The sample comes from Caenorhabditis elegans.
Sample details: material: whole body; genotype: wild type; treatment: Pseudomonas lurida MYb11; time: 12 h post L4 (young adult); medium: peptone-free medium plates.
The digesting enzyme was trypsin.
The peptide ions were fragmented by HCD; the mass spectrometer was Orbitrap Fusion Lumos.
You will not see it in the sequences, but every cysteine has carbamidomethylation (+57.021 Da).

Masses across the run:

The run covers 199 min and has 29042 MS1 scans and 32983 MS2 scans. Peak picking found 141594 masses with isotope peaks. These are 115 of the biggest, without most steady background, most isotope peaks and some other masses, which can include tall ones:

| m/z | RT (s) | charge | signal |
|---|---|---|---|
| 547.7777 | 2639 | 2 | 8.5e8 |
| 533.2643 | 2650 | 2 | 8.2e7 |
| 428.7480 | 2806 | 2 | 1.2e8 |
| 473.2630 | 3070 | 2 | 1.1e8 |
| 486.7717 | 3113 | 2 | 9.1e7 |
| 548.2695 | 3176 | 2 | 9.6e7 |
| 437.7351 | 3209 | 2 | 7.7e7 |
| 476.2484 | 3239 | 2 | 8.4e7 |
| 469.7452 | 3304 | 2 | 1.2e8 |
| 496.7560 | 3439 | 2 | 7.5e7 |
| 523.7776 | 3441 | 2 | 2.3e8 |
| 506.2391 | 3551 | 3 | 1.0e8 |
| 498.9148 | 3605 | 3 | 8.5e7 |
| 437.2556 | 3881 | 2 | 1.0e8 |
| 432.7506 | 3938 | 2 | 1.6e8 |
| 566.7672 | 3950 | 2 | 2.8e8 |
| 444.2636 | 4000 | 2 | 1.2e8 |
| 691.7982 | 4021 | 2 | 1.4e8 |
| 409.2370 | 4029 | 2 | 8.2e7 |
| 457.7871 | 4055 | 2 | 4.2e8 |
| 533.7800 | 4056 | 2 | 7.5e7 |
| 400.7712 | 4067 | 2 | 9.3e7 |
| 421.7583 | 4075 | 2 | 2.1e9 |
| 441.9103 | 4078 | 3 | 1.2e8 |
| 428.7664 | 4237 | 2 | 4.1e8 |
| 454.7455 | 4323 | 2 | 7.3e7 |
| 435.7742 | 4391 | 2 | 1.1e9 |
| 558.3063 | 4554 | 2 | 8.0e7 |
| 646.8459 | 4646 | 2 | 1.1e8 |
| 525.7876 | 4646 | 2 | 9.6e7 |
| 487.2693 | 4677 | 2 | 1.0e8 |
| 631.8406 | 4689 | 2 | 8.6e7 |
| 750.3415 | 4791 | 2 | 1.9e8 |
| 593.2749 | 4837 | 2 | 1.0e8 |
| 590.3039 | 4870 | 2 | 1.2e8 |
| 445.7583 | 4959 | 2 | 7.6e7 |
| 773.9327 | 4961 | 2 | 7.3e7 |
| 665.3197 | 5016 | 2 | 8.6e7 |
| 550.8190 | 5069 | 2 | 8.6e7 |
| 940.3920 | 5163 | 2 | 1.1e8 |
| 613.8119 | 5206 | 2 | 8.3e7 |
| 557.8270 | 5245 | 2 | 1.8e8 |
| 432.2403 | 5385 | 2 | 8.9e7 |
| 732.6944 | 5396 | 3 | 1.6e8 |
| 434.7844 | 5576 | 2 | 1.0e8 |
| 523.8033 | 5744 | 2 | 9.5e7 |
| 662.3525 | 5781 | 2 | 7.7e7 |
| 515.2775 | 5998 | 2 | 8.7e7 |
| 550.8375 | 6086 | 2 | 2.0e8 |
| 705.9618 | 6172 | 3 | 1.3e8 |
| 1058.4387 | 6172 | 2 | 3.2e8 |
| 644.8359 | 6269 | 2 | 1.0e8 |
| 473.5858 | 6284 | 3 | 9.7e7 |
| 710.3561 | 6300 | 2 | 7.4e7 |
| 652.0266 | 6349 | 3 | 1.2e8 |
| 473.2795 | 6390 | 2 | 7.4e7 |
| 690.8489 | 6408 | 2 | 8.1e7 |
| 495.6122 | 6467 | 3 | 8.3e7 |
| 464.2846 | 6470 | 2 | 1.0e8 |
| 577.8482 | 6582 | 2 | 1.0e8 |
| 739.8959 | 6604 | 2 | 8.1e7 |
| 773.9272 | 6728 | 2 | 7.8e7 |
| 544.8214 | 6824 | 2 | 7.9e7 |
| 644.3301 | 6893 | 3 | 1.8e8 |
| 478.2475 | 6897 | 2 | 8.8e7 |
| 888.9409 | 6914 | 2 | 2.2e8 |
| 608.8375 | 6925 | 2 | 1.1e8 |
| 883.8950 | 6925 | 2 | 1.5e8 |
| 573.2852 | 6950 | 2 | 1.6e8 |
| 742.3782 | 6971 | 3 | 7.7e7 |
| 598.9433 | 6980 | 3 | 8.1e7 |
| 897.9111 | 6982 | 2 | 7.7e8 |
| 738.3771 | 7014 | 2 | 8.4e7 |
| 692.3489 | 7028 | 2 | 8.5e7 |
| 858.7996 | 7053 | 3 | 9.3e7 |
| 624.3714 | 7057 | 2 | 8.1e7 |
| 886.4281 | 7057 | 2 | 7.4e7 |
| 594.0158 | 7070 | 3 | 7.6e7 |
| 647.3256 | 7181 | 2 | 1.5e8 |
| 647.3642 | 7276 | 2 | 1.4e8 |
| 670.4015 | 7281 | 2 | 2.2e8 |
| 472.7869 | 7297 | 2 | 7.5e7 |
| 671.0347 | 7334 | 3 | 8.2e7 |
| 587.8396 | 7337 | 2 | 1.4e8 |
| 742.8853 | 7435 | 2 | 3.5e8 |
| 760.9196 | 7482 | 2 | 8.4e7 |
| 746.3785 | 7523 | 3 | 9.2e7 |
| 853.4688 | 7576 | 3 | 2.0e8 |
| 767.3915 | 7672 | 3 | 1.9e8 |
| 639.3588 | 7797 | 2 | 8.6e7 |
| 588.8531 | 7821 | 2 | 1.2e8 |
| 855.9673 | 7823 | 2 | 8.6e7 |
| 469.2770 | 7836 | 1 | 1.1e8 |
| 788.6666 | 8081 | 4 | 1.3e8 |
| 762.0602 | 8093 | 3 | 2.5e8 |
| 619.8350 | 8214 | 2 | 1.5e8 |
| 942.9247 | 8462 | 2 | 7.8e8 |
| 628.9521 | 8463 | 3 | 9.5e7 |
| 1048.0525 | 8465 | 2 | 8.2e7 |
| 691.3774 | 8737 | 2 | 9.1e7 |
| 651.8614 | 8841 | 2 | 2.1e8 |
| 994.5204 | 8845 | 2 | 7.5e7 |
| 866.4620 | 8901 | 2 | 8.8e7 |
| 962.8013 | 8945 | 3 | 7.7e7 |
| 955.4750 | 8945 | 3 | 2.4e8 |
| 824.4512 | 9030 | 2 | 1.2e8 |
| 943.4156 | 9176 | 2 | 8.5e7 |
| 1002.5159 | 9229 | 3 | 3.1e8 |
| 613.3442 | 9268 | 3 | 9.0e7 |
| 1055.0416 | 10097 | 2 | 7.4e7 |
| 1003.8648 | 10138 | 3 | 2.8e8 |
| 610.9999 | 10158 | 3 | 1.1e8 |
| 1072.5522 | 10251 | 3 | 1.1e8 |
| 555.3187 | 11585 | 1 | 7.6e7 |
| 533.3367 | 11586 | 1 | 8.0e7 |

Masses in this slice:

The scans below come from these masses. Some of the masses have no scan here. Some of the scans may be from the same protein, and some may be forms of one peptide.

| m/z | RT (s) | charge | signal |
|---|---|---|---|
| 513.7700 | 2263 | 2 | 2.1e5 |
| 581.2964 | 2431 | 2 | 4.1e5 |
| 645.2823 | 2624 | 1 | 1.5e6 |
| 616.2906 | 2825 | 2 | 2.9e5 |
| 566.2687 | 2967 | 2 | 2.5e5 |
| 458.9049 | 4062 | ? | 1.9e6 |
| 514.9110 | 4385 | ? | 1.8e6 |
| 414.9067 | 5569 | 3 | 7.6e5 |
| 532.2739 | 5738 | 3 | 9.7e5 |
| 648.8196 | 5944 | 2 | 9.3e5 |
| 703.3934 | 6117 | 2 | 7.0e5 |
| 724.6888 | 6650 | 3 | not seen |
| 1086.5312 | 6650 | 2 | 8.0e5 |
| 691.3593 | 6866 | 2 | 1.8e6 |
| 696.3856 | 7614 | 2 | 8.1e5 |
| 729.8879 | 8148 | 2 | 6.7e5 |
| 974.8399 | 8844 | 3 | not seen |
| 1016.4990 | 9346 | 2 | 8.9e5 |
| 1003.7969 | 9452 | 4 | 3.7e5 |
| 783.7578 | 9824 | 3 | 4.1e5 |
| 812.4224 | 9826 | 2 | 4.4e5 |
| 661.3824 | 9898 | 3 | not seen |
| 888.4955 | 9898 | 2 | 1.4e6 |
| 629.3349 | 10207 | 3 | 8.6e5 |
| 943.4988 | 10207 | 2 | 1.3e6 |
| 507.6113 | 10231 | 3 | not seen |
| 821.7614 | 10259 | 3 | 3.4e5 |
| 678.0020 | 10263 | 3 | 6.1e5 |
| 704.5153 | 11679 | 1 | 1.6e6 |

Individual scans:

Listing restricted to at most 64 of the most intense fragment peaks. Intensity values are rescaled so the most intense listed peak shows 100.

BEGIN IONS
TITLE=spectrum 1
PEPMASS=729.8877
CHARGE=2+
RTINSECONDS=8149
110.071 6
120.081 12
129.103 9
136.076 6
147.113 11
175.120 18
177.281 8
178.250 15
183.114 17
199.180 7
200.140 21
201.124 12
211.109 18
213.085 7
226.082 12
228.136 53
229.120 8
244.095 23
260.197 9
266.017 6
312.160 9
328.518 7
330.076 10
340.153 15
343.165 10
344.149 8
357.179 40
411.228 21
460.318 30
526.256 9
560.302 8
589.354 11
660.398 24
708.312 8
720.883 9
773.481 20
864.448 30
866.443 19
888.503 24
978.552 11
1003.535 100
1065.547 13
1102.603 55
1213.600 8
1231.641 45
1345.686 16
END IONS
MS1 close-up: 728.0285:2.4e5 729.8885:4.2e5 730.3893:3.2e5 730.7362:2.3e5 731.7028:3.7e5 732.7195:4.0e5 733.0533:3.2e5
Peak identities: y1 at 147.11; y2 at 260.20; y4 at 460.32; y5 at 589.35; y6 at 660.40; y7 at 773.48; y8 at 888.50; y9 at 1003.54; y10 at 1102.60; y11 at 1231.64; y12 at 1345.69; b2 at 228.14; b3 at 357.18; y1-H2O at 129.10; b2-NH3 at 211.11; b3-NH3 at 340.15; a2 at 200.14; precursor-H2O++ at 720.88; int(SL-H2O) at 183.11; int(SL) at 201.12; int(NE-H2O) at 226.08; int(EV) at 229.12; int(NE) at 244.10; int(NEV) at 343.17; int(EVD) at 344.15
Call: LNEVDDLAESLIK
Confidence: very high
Source protein: Proteasome component Ecm29 N-terminal domain-containing protein (ecps-1, Q18983)

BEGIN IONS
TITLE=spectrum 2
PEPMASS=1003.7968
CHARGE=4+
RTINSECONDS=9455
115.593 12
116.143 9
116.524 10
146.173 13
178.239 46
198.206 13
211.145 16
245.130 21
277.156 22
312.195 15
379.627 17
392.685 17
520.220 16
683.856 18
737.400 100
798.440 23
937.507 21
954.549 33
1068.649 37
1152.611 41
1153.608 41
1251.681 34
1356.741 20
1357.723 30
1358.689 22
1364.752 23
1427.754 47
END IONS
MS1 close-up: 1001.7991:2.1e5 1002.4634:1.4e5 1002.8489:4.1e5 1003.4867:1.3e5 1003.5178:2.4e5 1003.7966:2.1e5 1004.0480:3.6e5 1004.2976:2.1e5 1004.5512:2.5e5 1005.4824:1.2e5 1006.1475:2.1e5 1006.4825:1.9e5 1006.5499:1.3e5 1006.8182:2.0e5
Peak identities: y6 at 737.40; y8 at 937.51; y10 at 1152.61; y11 at 1251.68; y12 at 1364.75; b2 at 277.16; b7 at 798.44; b9 at 954.55; b13 at 1356.74; b14 at 1427.75; int(PI) at 211.15; int(PIT) at 312.20; y10 iso1 at 1153.61
Call: IYVIATHGVLSSDAPALLEASPITEVIVTNTVPHDLQK
Confidence: high
Source protein: Ribose-phosphate pyrophosphokinase N-terminal domain-containing protein (CELE_W04G3.5, Q23166)

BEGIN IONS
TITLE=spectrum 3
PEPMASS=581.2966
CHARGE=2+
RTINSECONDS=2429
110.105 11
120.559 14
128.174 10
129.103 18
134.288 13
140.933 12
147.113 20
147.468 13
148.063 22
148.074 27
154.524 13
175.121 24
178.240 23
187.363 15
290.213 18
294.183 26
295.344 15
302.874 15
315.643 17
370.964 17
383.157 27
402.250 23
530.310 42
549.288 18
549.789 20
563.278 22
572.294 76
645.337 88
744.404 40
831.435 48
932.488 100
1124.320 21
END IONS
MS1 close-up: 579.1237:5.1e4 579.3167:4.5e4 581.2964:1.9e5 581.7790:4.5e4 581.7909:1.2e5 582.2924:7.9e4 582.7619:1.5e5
Peak identities: y1 at 175.12; y3 at 402.25; y4 at 530.31; y5 at 645.34; y6 at 744.40; y7 at 831.44; y8 at 932.49; precursor-H2O++ at 572.29
Call: QTTSVDQINR
Confidence: very high
Source protein: CRAL-TRIO domain-containing protein (cgr-1, Q22824)

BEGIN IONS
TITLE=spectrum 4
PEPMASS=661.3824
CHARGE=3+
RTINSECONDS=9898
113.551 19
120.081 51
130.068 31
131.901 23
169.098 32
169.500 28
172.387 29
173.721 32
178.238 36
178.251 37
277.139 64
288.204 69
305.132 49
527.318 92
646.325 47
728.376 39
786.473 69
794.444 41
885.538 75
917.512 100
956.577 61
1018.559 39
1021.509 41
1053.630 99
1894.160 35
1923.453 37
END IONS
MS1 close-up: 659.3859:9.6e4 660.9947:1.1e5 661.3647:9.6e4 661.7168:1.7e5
Peak identities: y7 at 786.47; y8 at 885.54; y9 at 956.58; y10 at 1053.63; y10++ at 527.32; b6 at 646.33; immonium F at 120.08
Call: ANEFLAVALPAVIDQGILK
Confidence: high
Source protein: Proteasome component Ecm29 N-terminal domain-containing protein (ecps-1, Q18983)

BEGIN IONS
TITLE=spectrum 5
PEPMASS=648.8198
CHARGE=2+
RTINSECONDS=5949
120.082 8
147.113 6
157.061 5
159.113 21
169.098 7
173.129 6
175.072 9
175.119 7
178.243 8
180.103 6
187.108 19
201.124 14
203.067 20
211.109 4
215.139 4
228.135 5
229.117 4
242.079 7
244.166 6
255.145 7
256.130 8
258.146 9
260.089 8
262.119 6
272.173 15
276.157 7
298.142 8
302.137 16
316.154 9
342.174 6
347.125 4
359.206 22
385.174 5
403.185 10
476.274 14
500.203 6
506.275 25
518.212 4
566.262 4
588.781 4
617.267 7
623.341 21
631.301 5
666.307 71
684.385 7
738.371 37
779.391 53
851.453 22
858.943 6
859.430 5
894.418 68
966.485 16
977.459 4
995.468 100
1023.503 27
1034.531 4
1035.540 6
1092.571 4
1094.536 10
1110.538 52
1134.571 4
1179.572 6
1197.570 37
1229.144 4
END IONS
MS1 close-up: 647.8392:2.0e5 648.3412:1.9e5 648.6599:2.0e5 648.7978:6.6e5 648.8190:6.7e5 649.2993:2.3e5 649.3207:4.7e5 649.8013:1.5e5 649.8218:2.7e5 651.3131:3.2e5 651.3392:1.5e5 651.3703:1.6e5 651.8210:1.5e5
Peak identities: y1 at 147.11; y2 at 276.16; y4 at 476.27; y5 at 623.34; y6 at 738.37; y7 at 851.45; y8 at 966.49; y9 at 1023.50; y10 at 1110.54; y11 at 1197.57; b2 at 187.11; y2-H2O at 258.15; b2-H2O at 169.10; b3-H2O at 256.13; a2 at 159.11; int(SGD-H2O) at 242.08; int(SGD) at 260.09; immonium F at 120.08
Call: VSSGDIDFSIEK
Confidence: very high
Source protein: CRAL-TRIO domain-containing protein (cgr-1, Q22824)
Probably mixed in: SDVTDICFSPR [z=2] - y1 at 175.12; b2 at 203.07; y2 at 272.17; b3 at 302.14; y3 at 359.21; b4 at 403.19; y4 at 506.28; b5 at 518.21; b6 at 631.30; y5 at 666.31; y6 at 779.39; y7 at 894.42; y8 at 995.47; y9 at 1094.54

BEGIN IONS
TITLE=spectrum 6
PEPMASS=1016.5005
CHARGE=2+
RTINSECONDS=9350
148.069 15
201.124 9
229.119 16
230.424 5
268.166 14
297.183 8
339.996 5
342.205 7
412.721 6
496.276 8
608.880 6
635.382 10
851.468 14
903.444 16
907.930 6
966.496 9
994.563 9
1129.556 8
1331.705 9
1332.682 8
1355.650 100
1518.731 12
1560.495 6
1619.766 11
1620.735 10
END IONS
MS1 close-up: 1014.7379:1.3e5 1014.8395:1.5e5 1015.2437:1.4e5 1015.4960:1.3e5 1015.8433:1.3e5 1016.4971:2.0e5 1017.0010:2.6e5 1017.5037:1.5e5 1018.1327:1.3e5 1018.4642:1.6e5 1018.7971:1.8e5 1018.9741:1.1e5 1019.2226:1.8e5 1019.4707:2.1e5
Peak identities: y5 at 635.38; y7 at 851.47; y8 at 966.50; y9 at 1129.56; y11 at 1355.65; y12 at 1518.73; y13 at 1619.77; b2 at 229.12; b3 at 342.21; b8 at 903.44; b5-H2O at 496.28; a2 at 201.12
Call: DILATYPEYDTDFSLLR
Confidence: very high
Source protein: CRAL-TRIO domain-containing protein (cgr-1, Q22824)

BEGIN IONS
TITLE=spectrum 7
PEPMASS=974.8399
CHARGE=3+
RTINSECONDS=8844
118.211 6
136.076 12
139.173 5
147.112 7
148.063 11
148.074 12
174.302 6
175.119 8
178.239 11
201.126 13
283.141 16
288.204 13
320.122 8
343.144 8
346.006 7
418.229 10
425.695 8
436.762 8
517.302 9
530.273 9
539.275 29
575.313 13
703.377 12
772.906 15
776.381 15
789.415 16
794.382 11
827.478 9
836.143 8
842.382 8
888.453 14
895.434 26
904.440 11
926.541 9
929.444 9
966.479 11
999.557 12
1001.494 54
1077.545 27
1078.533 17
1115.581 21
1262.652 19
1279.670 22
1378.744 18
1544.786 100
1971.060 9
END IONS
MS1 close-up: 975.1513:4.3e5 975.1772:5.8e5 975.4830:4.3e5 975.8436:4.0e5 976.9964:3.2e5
Peak identities: y1 at 175.12; y2 at 288.20; y5 at 575.31; y6 at 703.38; y8 at 888.45; y10 at 1115.58; y11 at 1262.65; y14 at 1544.79; b7 at 794.38; b8 at 895.43; b12 at 1279.67; b13 at 1378.74; b7-H2O at 776.38; b10-H2O at 1077.55; b10-H2O++ at 539.28; int(IS) at 201.13; int(PGQ) at 283.14
Call: VDHTPPFTISIAVPGQFLNNAQSAELR
Confidence: high
Source protein: Putative methyltransferase spot-1 (spot-1, Q10950)

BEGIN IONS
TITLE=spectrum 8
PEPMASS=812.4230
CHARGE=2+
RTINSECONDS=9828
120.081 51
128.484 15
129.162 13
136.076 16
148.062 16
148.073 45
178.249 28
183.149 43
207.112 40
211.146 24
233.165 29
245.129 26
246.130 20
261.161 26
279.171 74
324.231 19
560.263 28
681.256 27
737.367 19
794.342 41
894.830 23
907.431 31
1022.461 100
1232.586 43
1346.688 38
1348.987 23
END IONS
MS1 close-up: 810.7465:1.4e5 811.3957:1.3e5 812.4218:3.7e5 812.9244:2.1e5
Peak identities: y2 at 279.17; b6 at 681.26; b7 at 794.34; b8 at 907.43; b9 at 1022.46; b10++ at 560.26; b11 at 1232.59; y2-H2O at 261.16; int(PL-CO) at 183.15; int(PL) at 211.15; int(PLI) at 324.23; immonium F at 120.08
Call: NHGEDQILDPLIFI
Confidence: very high
Source protein: PLD phosphodiesterase domain-containing protein (CELE_E04F6.4, Q19056)

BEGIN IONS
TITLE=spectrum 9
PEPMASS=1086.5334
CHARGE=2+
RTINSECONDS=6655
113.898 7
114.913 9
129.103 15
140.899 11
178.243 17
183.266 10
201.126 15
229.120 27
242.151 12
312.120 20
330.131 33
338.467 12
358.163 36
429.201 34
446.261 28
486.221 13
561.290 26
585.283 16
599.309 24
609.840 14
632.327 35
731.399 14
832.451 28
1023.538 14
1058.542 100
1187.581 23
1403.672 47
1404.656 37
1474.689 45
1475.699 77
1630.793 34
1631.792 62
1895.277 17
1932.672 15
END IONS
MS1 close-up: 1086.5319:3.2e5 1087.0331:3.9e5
Peak identities: y4 at 446.26; y5 at 561.29; y6 at 632.33; y7 at 731.40; y8 at 832.45; y10 at 1058.54; y11 at 1187.58; y13 at 1403.67; y14 at 1474.69; y16 at 1630.79; b2 at 229.12; b3 at 358.16; b4 at 429.20; b6 at 599.31; y1-H2O at 129.10; y11-H2O++ at 585.28; a2 at 201.13; int(ALG) at 242.15; int(EEA-H2O) at 312.12; int(EEA) at 330.13; y14 iso1 at 1475.70; y16 iso1 at 1631.79
Call: VEEALGVASEEPETVADEAVK
Confidence: very high
Source protein: Tetratricopeptide SHNi-TPR domain-containing protein (nasp-2, O17687)

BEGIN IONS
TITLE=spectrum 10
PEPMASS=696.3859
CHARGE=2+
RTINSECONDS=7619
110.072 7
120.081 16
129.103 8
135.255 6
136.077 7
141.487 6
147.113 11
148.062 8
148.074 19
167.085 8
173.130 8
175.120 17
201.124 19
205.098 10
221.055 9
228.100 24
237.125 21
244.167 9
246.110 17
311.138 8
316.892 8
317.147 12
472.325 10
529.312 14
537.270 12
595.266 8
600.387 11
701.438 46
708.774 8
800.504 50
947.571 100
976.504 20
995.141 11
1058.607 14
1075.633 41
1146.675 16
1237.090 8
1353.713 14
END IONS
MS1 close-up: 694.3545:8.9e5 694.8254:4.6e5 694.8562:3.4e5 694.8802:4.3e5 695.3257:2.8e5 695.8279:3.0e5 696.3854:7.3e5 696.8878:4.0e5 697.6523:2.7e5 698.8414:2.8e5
Peak identities: y1 at 175.12; y4 at 472.33; y5 at 600.39; y6 at 701.44; y7 at 800.50; y8 at 947.57; y9 at 1075.63; y10 at 1146.68; b3 at 246.11; b4 at 317.15; y9-NH3 at 1058.61; y9-H2O++ at 529.31; b3-H2O at 228.10; int(VT-CO) at 173.13; int(VT) at 201.12; immonium F at 120.08
Call: SSAAQFVTQLALR
Confidence: very high
Source protein: Proteasome component Ecm29 N-terminal domain-containing protein (ecps-1, Q18983)

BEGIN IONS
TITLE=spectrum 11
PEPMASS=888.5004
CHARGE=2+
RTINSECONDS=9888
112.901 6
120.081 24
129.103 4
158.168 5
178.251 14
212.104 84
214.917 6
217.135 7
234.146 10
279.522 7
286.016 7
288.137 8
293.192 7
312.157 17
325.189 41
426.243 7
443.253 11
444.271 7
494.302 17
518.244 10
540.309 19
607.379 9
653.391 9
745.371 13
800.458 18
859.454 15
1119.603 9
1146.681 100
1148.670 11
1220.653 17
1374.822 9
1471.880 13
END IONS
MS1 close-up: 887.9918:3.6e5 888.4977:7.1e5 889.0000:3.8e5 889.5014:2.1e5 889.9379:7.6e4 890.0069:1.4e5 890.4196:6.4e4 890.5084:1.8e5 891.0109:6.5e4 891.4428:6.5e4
Peak identities: y2 at 234.15; y4 at 494.30; y5 at 607.38; y10 at 1146.68; y1-H2O at 129.10; y14-H2O++ at 800.46; b3-H2O at 288.14; int(PNL) at 325.19; int(LTEV) at 443.25; int(PLTEVL) at 653.39; immonium F at 120.08
Call: ASFPNLPLTEVLFLSK
Confidence: high
Source protein: Histone-lysine N-methyltransferase set-18 (set-18, Q8I4F7)

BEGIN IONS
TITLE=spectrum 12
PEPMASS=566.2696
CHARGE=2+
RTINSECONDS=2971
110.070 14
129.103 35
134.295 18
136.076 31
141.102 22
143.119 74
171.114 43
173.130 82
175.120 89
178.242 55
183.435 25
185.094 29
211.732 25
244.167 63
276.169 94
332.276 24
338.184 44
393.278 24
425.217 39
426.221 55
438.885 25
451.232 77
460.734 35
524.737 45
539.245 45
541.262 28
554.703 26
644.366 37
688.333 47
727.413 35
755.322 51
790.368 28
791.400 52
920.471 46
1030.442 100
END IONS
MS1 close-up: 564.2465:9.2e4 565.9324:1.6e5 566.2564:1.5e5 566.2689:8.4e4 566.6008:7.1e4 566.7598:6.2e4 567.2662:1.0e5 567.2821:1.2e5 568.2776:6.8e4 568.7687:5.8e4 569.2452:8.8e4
Peak identities: no ion series assigned
Call: not identified

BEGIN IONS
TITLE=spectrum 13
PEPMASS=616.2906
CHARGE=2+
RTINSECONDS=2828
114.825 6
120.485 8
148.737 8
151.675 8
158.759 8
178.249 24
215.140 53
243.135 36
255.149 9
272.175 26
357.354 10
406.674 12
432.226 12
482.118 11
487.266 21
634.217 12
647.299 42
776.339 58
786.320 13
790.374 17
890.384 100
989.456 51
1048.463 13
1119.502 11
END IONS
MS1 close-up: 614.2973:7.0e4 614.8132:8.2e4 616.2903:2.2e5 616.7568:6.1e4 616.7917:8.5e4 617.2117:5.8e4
Peak identities: y2 at 272.18; y4 at 487.27; y5 at 647.30; y6 at 776.34; y7 at 890.38; y8 at 989.46; b2 at 243.14; y2-NH3 at 255.15; a2 at 215.14
Call: ELVNECTNPR
Confidence: very high
Source protein: Transmembrane cell adhesion receptor mua-3 (mua-3, P34576)

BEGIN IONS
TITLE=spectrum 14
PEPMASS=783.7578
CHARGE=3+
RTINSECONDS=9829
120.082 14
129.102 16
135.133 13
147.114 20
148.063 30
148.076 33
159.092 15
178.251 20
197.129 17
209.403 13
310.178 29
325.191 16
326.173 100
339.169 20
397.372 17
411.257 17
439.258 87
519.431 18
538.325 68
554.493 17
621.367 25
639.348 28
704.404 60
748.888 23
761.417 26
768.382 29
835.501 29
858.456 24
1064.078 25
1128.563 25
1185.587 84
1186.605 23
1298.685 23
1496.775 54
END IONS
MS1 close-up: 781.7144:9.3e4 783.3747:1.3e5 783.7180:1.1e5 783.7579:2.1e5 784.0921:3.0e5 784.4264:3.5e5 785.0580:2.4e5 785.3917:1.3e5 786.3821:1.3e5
Peak identities: no ion series assigned
Call: unassigned

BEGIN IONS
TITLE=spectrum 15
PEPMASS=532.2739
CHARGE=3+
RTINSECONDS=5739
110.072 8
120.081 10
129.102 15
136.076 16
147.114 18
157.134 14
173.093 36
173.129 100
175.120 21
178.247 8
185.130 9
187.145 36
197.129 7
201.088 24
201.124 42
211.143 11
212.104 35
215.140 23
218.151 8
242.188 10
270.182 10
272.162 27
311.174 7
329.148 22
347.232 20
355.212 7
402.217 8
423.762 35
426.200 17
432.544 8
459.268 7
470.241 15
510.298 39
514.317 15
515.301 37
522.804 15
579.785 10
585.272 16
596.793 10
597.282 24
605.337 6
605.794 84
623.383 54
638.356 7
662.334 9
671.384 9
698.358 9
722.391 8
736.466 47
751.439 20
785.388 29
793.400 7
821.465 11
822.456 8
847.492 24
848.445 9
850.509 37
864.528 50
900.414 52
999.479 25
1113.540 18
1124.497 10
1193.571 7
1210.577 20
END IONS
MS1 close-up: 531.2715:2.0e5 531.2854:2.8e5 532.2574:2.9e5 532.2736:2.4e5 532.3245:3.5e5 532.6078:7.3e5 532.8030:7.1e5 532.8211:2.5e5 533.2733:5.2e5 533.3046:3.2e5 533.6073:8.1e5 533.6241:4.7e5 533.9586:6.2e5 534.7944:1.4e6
Peak identities: y1 at 147.11; y2 at 218.15; y3 at 355.21; y4 at 470.24; y5 at 585.27; y6 at 698.36; y7 at 785.39; y8 at 900.41; y9 at 999.48; y10 at 1113.54; y11 at 1210.58; y11++ at 605.79; y12++ at 662.33; b2 at 201.12; b3 at 272.16; y1-H2O at 129.10; y11-NH3 at 1193.57; y11-H2O++ at 596.79; y11-NH3++ at 597.28; a2 at 173.13; int(PNV) at 311.17; int(NVD) at 329.15; int(PNVD) at 426.20; immonium H at 110.07
Call: TVALPNVDSIDDHAK
Confidence: very high
Source protein: Troponin I 1 (tni-1, Q20334)
Probably mixed in: TLVIQYTVK [z=2] - b2 at 215.14; y3 at 347.23; y4 at 510.30; y5 at 638.36; y6 at 751.44; y7 at 850.51

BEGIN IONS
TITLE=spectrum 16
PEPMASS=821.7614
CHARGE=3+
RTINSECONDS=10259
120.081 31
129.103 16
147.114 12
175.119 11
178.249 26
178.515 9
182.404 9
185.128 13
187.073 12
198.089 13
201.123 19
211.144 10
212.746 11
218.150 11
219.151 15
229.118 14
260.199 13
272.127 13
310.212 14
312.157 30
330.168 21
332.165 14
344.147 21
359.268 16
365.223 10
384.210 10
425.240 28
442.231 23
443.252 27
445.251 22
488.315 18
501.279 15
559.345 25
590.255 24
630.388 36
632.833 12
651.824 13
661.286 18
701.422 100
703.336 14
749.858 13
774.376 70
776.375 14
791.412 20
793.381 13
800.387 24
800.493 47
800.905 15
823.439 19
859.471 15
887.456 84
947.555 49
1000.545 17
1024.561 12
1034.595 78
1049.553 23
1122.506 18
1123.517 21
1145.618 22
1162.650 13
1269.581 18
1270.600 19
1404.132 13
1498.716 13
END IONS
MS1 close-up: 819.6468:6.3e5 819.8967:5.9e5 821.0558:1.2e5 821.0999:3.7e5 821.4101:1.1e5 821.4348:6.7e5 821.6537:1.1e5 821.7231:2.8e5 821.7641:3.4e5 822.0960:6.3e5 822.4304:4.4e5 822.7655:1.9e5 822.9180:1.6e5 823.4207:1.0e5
Peak identities: y1 at 147.11; y2 at 260.20; y3 at 359.27; y4 at 488.32; y5 at 559.35; y6 at 630.39; y7 at 701.42; y8 at 800.49; y9 at 947.56; y10 at 1034.60; y11 at 1162.65; b2 at 185.13; b4 at 445.25; b7 at 774.38; b8 at 887.46; b9 at 1000.55; y1-H2O at 129.10; y11-NH3 at 1145.62; b14-H2O at 1498.72; int(DA) at 187.07; int(DI) at 229.12; int(AAE) at 272.13; int(AIM[Oxidation]) at 332.17; int(DDI) at 344.15; immonium F at 120.08
Call: IAIM[Oxidation]VDDIIDDAQSFVAAAEVLK
Confidence: very high
Source protein: Ribose-phosphate pyrophosphokinase N-terminal domain-containing protein (CELE_W04G3.5, Q23166)
Probably mixed in: LSEIIPLVDVLFGNEDEAAAFAK [z=3] - b2 at 201.12; y2 at 218.15; b3 at 330.17; y3 at 365.22; b4 at 443.25; y11 at 1122.51; y12 at 1269.58

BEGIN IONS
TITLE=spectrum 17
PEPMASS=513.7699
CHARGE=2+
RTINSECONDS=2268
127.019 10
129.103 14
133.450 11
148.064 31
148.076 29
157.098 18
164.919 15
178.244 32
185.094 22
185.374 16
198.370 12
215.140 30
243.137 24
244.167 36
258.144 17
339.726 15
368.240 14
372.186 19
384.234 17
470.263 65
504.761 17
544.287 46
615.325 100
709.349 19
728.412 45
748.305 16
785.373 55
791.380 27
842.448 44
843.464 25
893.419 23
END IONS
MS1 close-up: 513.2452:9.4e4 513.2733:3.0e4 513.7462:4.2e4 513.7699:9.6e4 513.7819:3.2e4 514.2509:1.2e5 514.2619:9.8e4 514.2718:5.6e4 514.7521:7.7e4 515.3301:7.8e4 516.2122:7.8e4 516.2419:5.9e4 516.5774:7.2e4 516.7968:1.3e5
Peak identities: y5 at 544.29; y6 at 615.33; y7 at 728.41; y8 at 842.45; y9++ at 470.26; b2 at 185.09; a2 at 157.10; precursor-H2O++ at 504.76
Call: SPNLASQPGR
Confidence: very high
Source protein: Transmembrane cell adhesion receptor mua-3 (mua-3, P34576)

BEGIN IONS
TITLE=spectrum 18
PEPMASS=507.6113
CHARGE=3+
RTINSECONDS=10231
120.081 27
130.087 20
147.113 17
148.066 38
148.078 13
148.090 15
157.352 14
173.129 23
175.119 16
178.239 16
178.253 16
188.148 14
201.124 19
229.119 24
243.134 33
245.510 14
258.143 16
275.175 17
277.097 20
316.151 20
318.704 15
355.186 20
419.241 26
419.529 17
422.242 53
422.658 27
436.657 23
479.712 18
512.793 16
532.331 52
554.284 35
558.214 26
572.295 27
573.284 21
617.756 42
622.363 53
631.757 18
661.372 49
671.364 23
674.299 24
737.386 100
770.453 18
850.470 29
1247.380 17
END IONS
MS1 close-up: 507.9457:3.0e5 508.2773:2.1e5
Peak identities: y1 at 147.11; y2 at 275.18; y3 at 422.24; y5 at 622.36; y6 at 737.39; y7 at 850.47; b2 at 201.12; b5 at 572.30; b6 at 671.36; y1-NH3 at 130.09; y2-NH3 at 258.14; b5-H2O at 554.28; a2 at 173.13; int(EV) at 229.12; int(IE) at 243.13; int(LDS) at 316.15; immonium F at 120.08
Call: VTIEEVLDSIFQK
Confidence: very high
Source protein: Apical junction molecule ajm-1 (ajm-1, A0A1C3NSL9)

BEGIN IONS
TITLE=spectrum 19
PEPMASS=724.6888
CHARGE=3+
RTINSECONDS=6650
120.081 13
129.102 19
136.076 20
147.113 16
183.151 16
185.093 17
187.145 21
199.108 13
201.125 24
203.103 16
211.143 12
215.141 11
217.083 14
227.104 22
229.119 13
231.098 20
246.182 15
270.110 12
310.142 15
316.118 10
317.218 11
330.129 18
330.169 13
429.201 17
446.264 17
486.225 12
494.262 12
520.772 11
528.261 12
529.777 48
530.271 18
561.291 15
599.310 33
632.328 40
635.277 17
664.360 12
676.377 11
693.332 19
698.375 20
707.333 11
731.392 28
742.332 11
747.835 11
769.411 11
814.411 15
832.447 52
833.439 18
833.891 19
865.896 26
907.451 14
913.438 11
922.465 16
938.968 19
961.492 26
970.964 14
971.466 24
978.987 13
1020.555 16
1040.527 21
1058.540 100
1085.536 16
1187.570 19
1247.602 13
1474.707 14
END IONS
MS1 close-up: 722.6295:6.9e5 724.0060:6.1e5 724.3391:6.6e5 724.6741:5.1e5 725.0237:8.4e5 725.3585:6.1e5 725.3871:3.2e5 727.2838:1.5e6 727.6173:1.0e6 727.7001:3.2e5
Same neutral mass as scan 9, at another charge and at about the same time. The peaks in common include that scan's y4, y5, y6, y7, y8, y10, y11 and y14.
Peak identities: y1 at 147.11; y2 at 246.18; y3 at 317.22; y4 at 446.26; y5 at 561.29; y6 at 632.33; y7 at 731.39; y8 at 832.45; y9 at 961.49; y10 at 1058.54; y10++ at 529.78; y11 at 1187.57; y14 at 1474.71; b2 at 229.12; b4 at 429.20; b6 at 599.31; b7 at 698.38; b8 at 769.41; y1-H2O at 129.10; y10-H2O at 1040.53; y10-H2O++ at 520.77; y13-H2O++ at 693.33; a2 at 201.13; a3 at 330.17; int(EP-CO) at 199.11; int(ET-CO) at 203.10; int(SE) at 217.08; int(EP) at 227.10; int(ET) at 231.10; int(ADE) at 316.12; int(EEA) at 330.13
Call: VEEALGVASEEPETVADEAVK
Confidence: very high
Source protein: Tetratricopeptide SHNi-TPR domain-containing protein (nasp-2, O17687)

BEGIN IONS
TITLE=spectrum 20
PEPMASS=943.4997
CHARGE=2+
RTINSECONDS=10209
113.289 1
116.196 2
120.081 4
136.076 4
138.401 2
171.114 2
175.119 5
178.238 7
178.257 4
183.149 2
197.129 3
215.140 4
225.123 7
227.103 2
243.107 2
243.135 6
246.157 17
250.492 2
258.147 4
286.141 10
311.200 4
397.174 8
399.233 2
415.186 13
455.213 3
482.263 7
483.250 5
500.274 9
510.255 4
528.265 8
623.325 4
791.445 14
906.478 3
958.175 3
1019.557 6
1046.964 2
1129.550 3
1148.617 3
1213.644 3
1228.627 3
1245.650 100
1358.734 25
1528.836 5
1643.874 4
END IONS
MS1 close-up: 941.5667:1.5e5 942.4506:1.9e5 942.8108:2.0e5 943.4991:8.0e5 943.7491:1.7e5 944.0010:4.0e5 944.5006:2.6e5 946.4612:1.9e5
Peak identities: y1 at 175.12; y2 at 246.16; y7 at 791.45; y8 at 906.48; y9 at 1019.56; y10 at 1148.62; y11 at 1245.65; y11++ at 623.33; y12 at 1358.73; y14 at 1528.84; y15 at 1643.87; b2 at 243.14; b4 at 415.19; b5 at 528.27; y11-NH3 at 1228.63; b2-H2O at 225.12; b4-H2O at 397.17; b5-H2O at 510.26; a2 at 215.14; a5 at 500.27; int(GI) at 171.11; int(PE) at 227.10; int(LDG) at 286.14; int(PELD) at 455.21; immonium F at 120.08
Call: ELDGIIPELDAFIVDAR
Confidence: very high
Source protein: Tetratricopeptide SHNi-TPR domain-containing protein (nasp-2, O17687)

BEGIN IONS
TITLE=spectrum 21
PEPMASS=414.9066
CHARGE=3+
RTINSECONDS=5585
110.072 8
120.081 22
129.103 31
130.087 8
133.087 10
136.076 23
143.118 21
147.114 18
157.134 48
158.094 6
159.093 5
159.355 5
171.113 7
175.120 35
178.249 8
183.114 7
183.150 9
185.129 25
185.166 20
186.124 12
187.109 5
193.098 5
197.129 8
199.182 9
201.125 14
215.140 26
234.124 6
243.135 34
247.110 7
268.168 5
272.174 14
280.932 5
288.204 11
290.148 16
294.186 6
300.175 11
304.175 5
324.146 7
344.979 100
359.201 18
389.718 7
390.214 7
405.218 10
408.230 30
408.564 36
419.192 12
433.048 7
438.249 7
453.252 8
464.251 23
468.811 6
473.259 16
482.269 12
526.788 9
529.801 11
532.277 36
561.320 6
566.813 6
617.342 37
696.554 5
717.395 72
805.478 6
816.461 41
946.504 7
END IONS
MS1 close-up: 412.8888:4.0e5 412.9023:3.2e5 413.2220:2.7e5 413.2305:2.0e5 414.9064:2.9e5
Peak identities: y1 at 175.12; y2 at 290.15; y3 at 419.19; y4 at 532.28; y6 at 717.40; y6++ at 359.20; y7 at 816.46; y8++ at 473.26; y9++ at 529.80; b2 at 185.13; y1-NH3 at 158.09; y8-H2O++ at 464.25; a2 at 157.13
Call: ALLEVGKLEDR
Confidence: very high
Source protein: Tetratricopeptide SHNi-TPR domain-containing protein (nasp-2, O17687)

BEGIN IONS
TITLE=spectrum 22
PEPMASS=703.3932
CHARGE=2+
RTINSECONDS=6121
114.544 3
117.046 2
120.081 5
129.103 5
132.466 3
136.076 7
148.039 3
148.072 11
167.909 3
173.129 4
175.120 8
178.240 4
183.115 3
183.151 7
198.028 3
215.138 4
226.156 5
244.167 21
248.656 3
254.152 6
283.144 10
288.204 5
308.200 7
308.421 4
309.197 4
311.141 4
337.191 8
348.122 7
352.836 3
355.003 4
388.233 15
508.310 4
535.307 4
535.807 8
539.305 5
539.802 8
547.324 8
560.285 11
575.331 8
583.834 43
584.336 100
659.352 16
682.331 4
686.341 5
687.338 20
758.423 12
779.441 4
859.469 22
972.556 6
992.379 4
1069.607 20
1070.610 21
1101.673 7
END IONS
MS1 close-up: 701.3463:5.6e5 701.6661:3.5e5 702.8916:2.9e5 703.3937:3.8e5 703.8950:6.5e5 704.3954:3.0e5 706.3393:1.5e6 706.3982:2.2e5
Peak identities: y1 at 175.12; y4 at 388.23; y6 at 560.29; y7 at 659.35; y8 at 758.42; y9 at 859.47; y10 at 972.56; y11 at 1069.61; y11++ at 535.31; y12++ at 583.83; b3 at 337.19; b5 at 547.32; a3 at 309.20; int(PPL) at 308.20; y11 iso1 at 1070.61
Call: [Gln->pyro-Glu]-QKPPLTVVGDVGGR
Confidence: very high
Source protein: Ribose-phosphate pyrophosphokinase N-terminal domain-containing protein (CELE_W04G3.5, Q23166)

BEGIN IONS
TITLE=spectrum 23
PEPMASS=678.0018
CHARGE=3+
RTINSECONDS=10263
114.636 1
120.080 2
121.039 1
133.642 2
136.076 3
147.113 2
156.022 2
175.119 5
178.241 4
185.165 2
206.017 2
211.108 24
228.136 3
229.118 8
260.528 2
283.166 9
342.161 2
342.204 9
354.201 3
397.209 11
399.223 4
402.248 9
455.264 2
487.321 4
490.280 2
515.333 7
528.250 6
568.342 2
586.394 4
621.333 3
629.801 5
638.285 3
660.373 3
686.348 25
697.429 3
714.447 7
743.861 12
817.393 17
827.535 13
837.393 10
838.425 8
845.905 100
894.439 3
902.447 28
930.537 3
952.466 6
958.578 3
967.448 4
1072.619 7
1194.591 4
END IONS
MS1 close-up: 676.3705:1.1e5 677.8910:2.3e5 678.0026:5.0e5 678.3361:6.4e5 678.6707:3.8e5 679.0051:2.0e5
Peak identities: y1 at 175.12; y10++ at 629.80; y14++ at 845.91; y15++ at 902.45; b2 at 229.12; b3 at 342.20; y14-NH3++ at 837.39; b2-H2O at 211.11; immonium F at 120.08; immonium Y at 136.08
Call: DILATYPEYDTDFSLLR
Confidence: moderate
Source protein: CRAL-TRIO domain-containing protein (cgr-1, Q22824), if the peptide is right

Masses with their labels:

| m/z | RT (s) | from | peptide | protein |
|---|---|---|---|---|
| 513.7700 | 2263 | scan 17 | SPNLASQPGR | mua-3 |
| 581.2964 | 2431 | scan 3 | QTTSVDQINR | cgr-1 |
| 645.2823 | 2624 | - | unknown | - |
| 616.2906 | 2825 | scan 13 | ELVNECTNPR | mua-3 |
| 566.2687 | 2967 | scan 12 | unknown | - |
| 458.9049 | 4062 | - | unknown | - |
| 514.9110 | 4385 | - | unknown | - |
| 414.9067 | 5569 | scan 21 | ALLEVGKLEDR | nasp-2 |
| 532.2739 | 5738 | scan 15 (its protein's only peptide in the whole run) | TVALPNVDSIDDHAK | tni-1 (rests on one peptide) |
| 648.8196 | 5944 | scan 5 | VSSGDIDFSIEK | cgr-1 |
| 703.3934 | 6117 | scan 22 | [Gln->pyro-Glu]-QKPPLTVVGDVGGR | Ribose-phosphate pyrophosphokinase N-terminal domain-containing protein (Q23166) |
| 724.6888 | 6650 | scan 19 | VEEALGVASEEPETVADEAVK | nasp-2 |
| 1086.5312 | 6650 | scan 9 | VEEALGVASEEPETVADEAVK | nasp-2 |
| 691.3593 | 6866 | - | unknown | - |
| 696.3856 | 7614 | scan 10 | SSAAQFVTQLALR | ecps-1 |
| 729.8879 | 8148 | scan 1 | LNEVDDLAESLIK | ecps-1 |
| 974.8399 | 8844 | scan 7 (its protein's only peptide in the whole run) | VDHTPPFTISIAVPGQFLNNAQSAELR | spot-1 (rests on one peptide) |
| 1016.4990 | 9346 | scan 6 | DILATYPEYDTDFSLLR | cgr-1 |
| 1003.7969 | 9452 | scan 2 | IYVIATHGVLSSDAPALLEASPITEVIVTNTVPHDLQK | Ribose-phosphate pyrophosphokinase N-terminal domain-containing protein (Q23166) |
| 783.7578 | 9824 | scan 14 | unknown | - |
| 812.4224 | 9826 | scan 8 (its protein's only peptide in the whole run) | NHGEDQILDPLIFI | PLD phosphodiesterase domain-containing protein (Q19056) (rests on one peptide) |
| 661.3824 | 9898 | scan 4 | ANEFLAVALPAVIDQGILK | ecps-1 |
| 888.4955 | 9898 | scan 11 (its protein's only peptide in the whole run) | ASFPNLPLTEVLFLSK | set-18 (rests on one peptide) |
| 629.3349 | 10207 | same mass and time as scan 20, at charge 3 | ELDGIIPELDAFIVDAR | nasp-2 |
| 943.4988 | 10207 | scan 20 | ELDGIIPELDAFIVDAR | nasp-2 |
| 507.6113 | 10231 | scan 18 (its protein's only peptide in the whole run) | VTIEEVLDSIFQK | ajm-1 (rests on one peptide) |
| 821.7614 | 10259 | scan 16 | IAIM[Oxidation]VDDIIDDAQSFVAAAEVLK | Ribose-phosphate pyrophosphokinase N-terminal domain-containing protein (Q23166) |
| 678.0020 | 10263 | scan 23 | DILATYPEYDTDFSLLR (uncertain) | cgr-1, if the peptide is right |
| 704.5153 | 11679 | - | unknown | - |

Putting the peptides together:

- Scans 1, 4 and 10: 3 peptides of Proteasome component Ecm29 N-terminal domain-containing protein (ecps-1, Q18983). These scans cover residues 266-278, 1221-1239 and 1352-1364 of its 1810 residues.
- Scans 2, 16 and 22: 3 peptides of Ribose-phosphate pyrophosphokinase N-terminal domain-containing protein (CELE_W04G3.5, Q23166). These scans cover residues 234-270 and 277-314 of its 353 residues.
- Scans 3, 5 and 6: 3 peptides of CRAL-TRIO domain-containing protein (cgr-1, Q22824). These scans cover residues 30-46, 78-87 and 319-330 of its 383 residues. Scan 23 may belong here too.
- Scans 9, 19, 20 and 21: 3 peptides of Tetratricopeptide SHNi-TPR domain-containing protein (nasp-2, O17687). These scans cover residues 188-198, 240-260 and 479-495 of its 582 residues.
- Scans 13 and 17: 2 peptides of Transmembrane cell adhesion receptor mua-3 (mua-3, P34576). These scans cover residues 1707-1716 and 2396-2405 of its 3767 residues.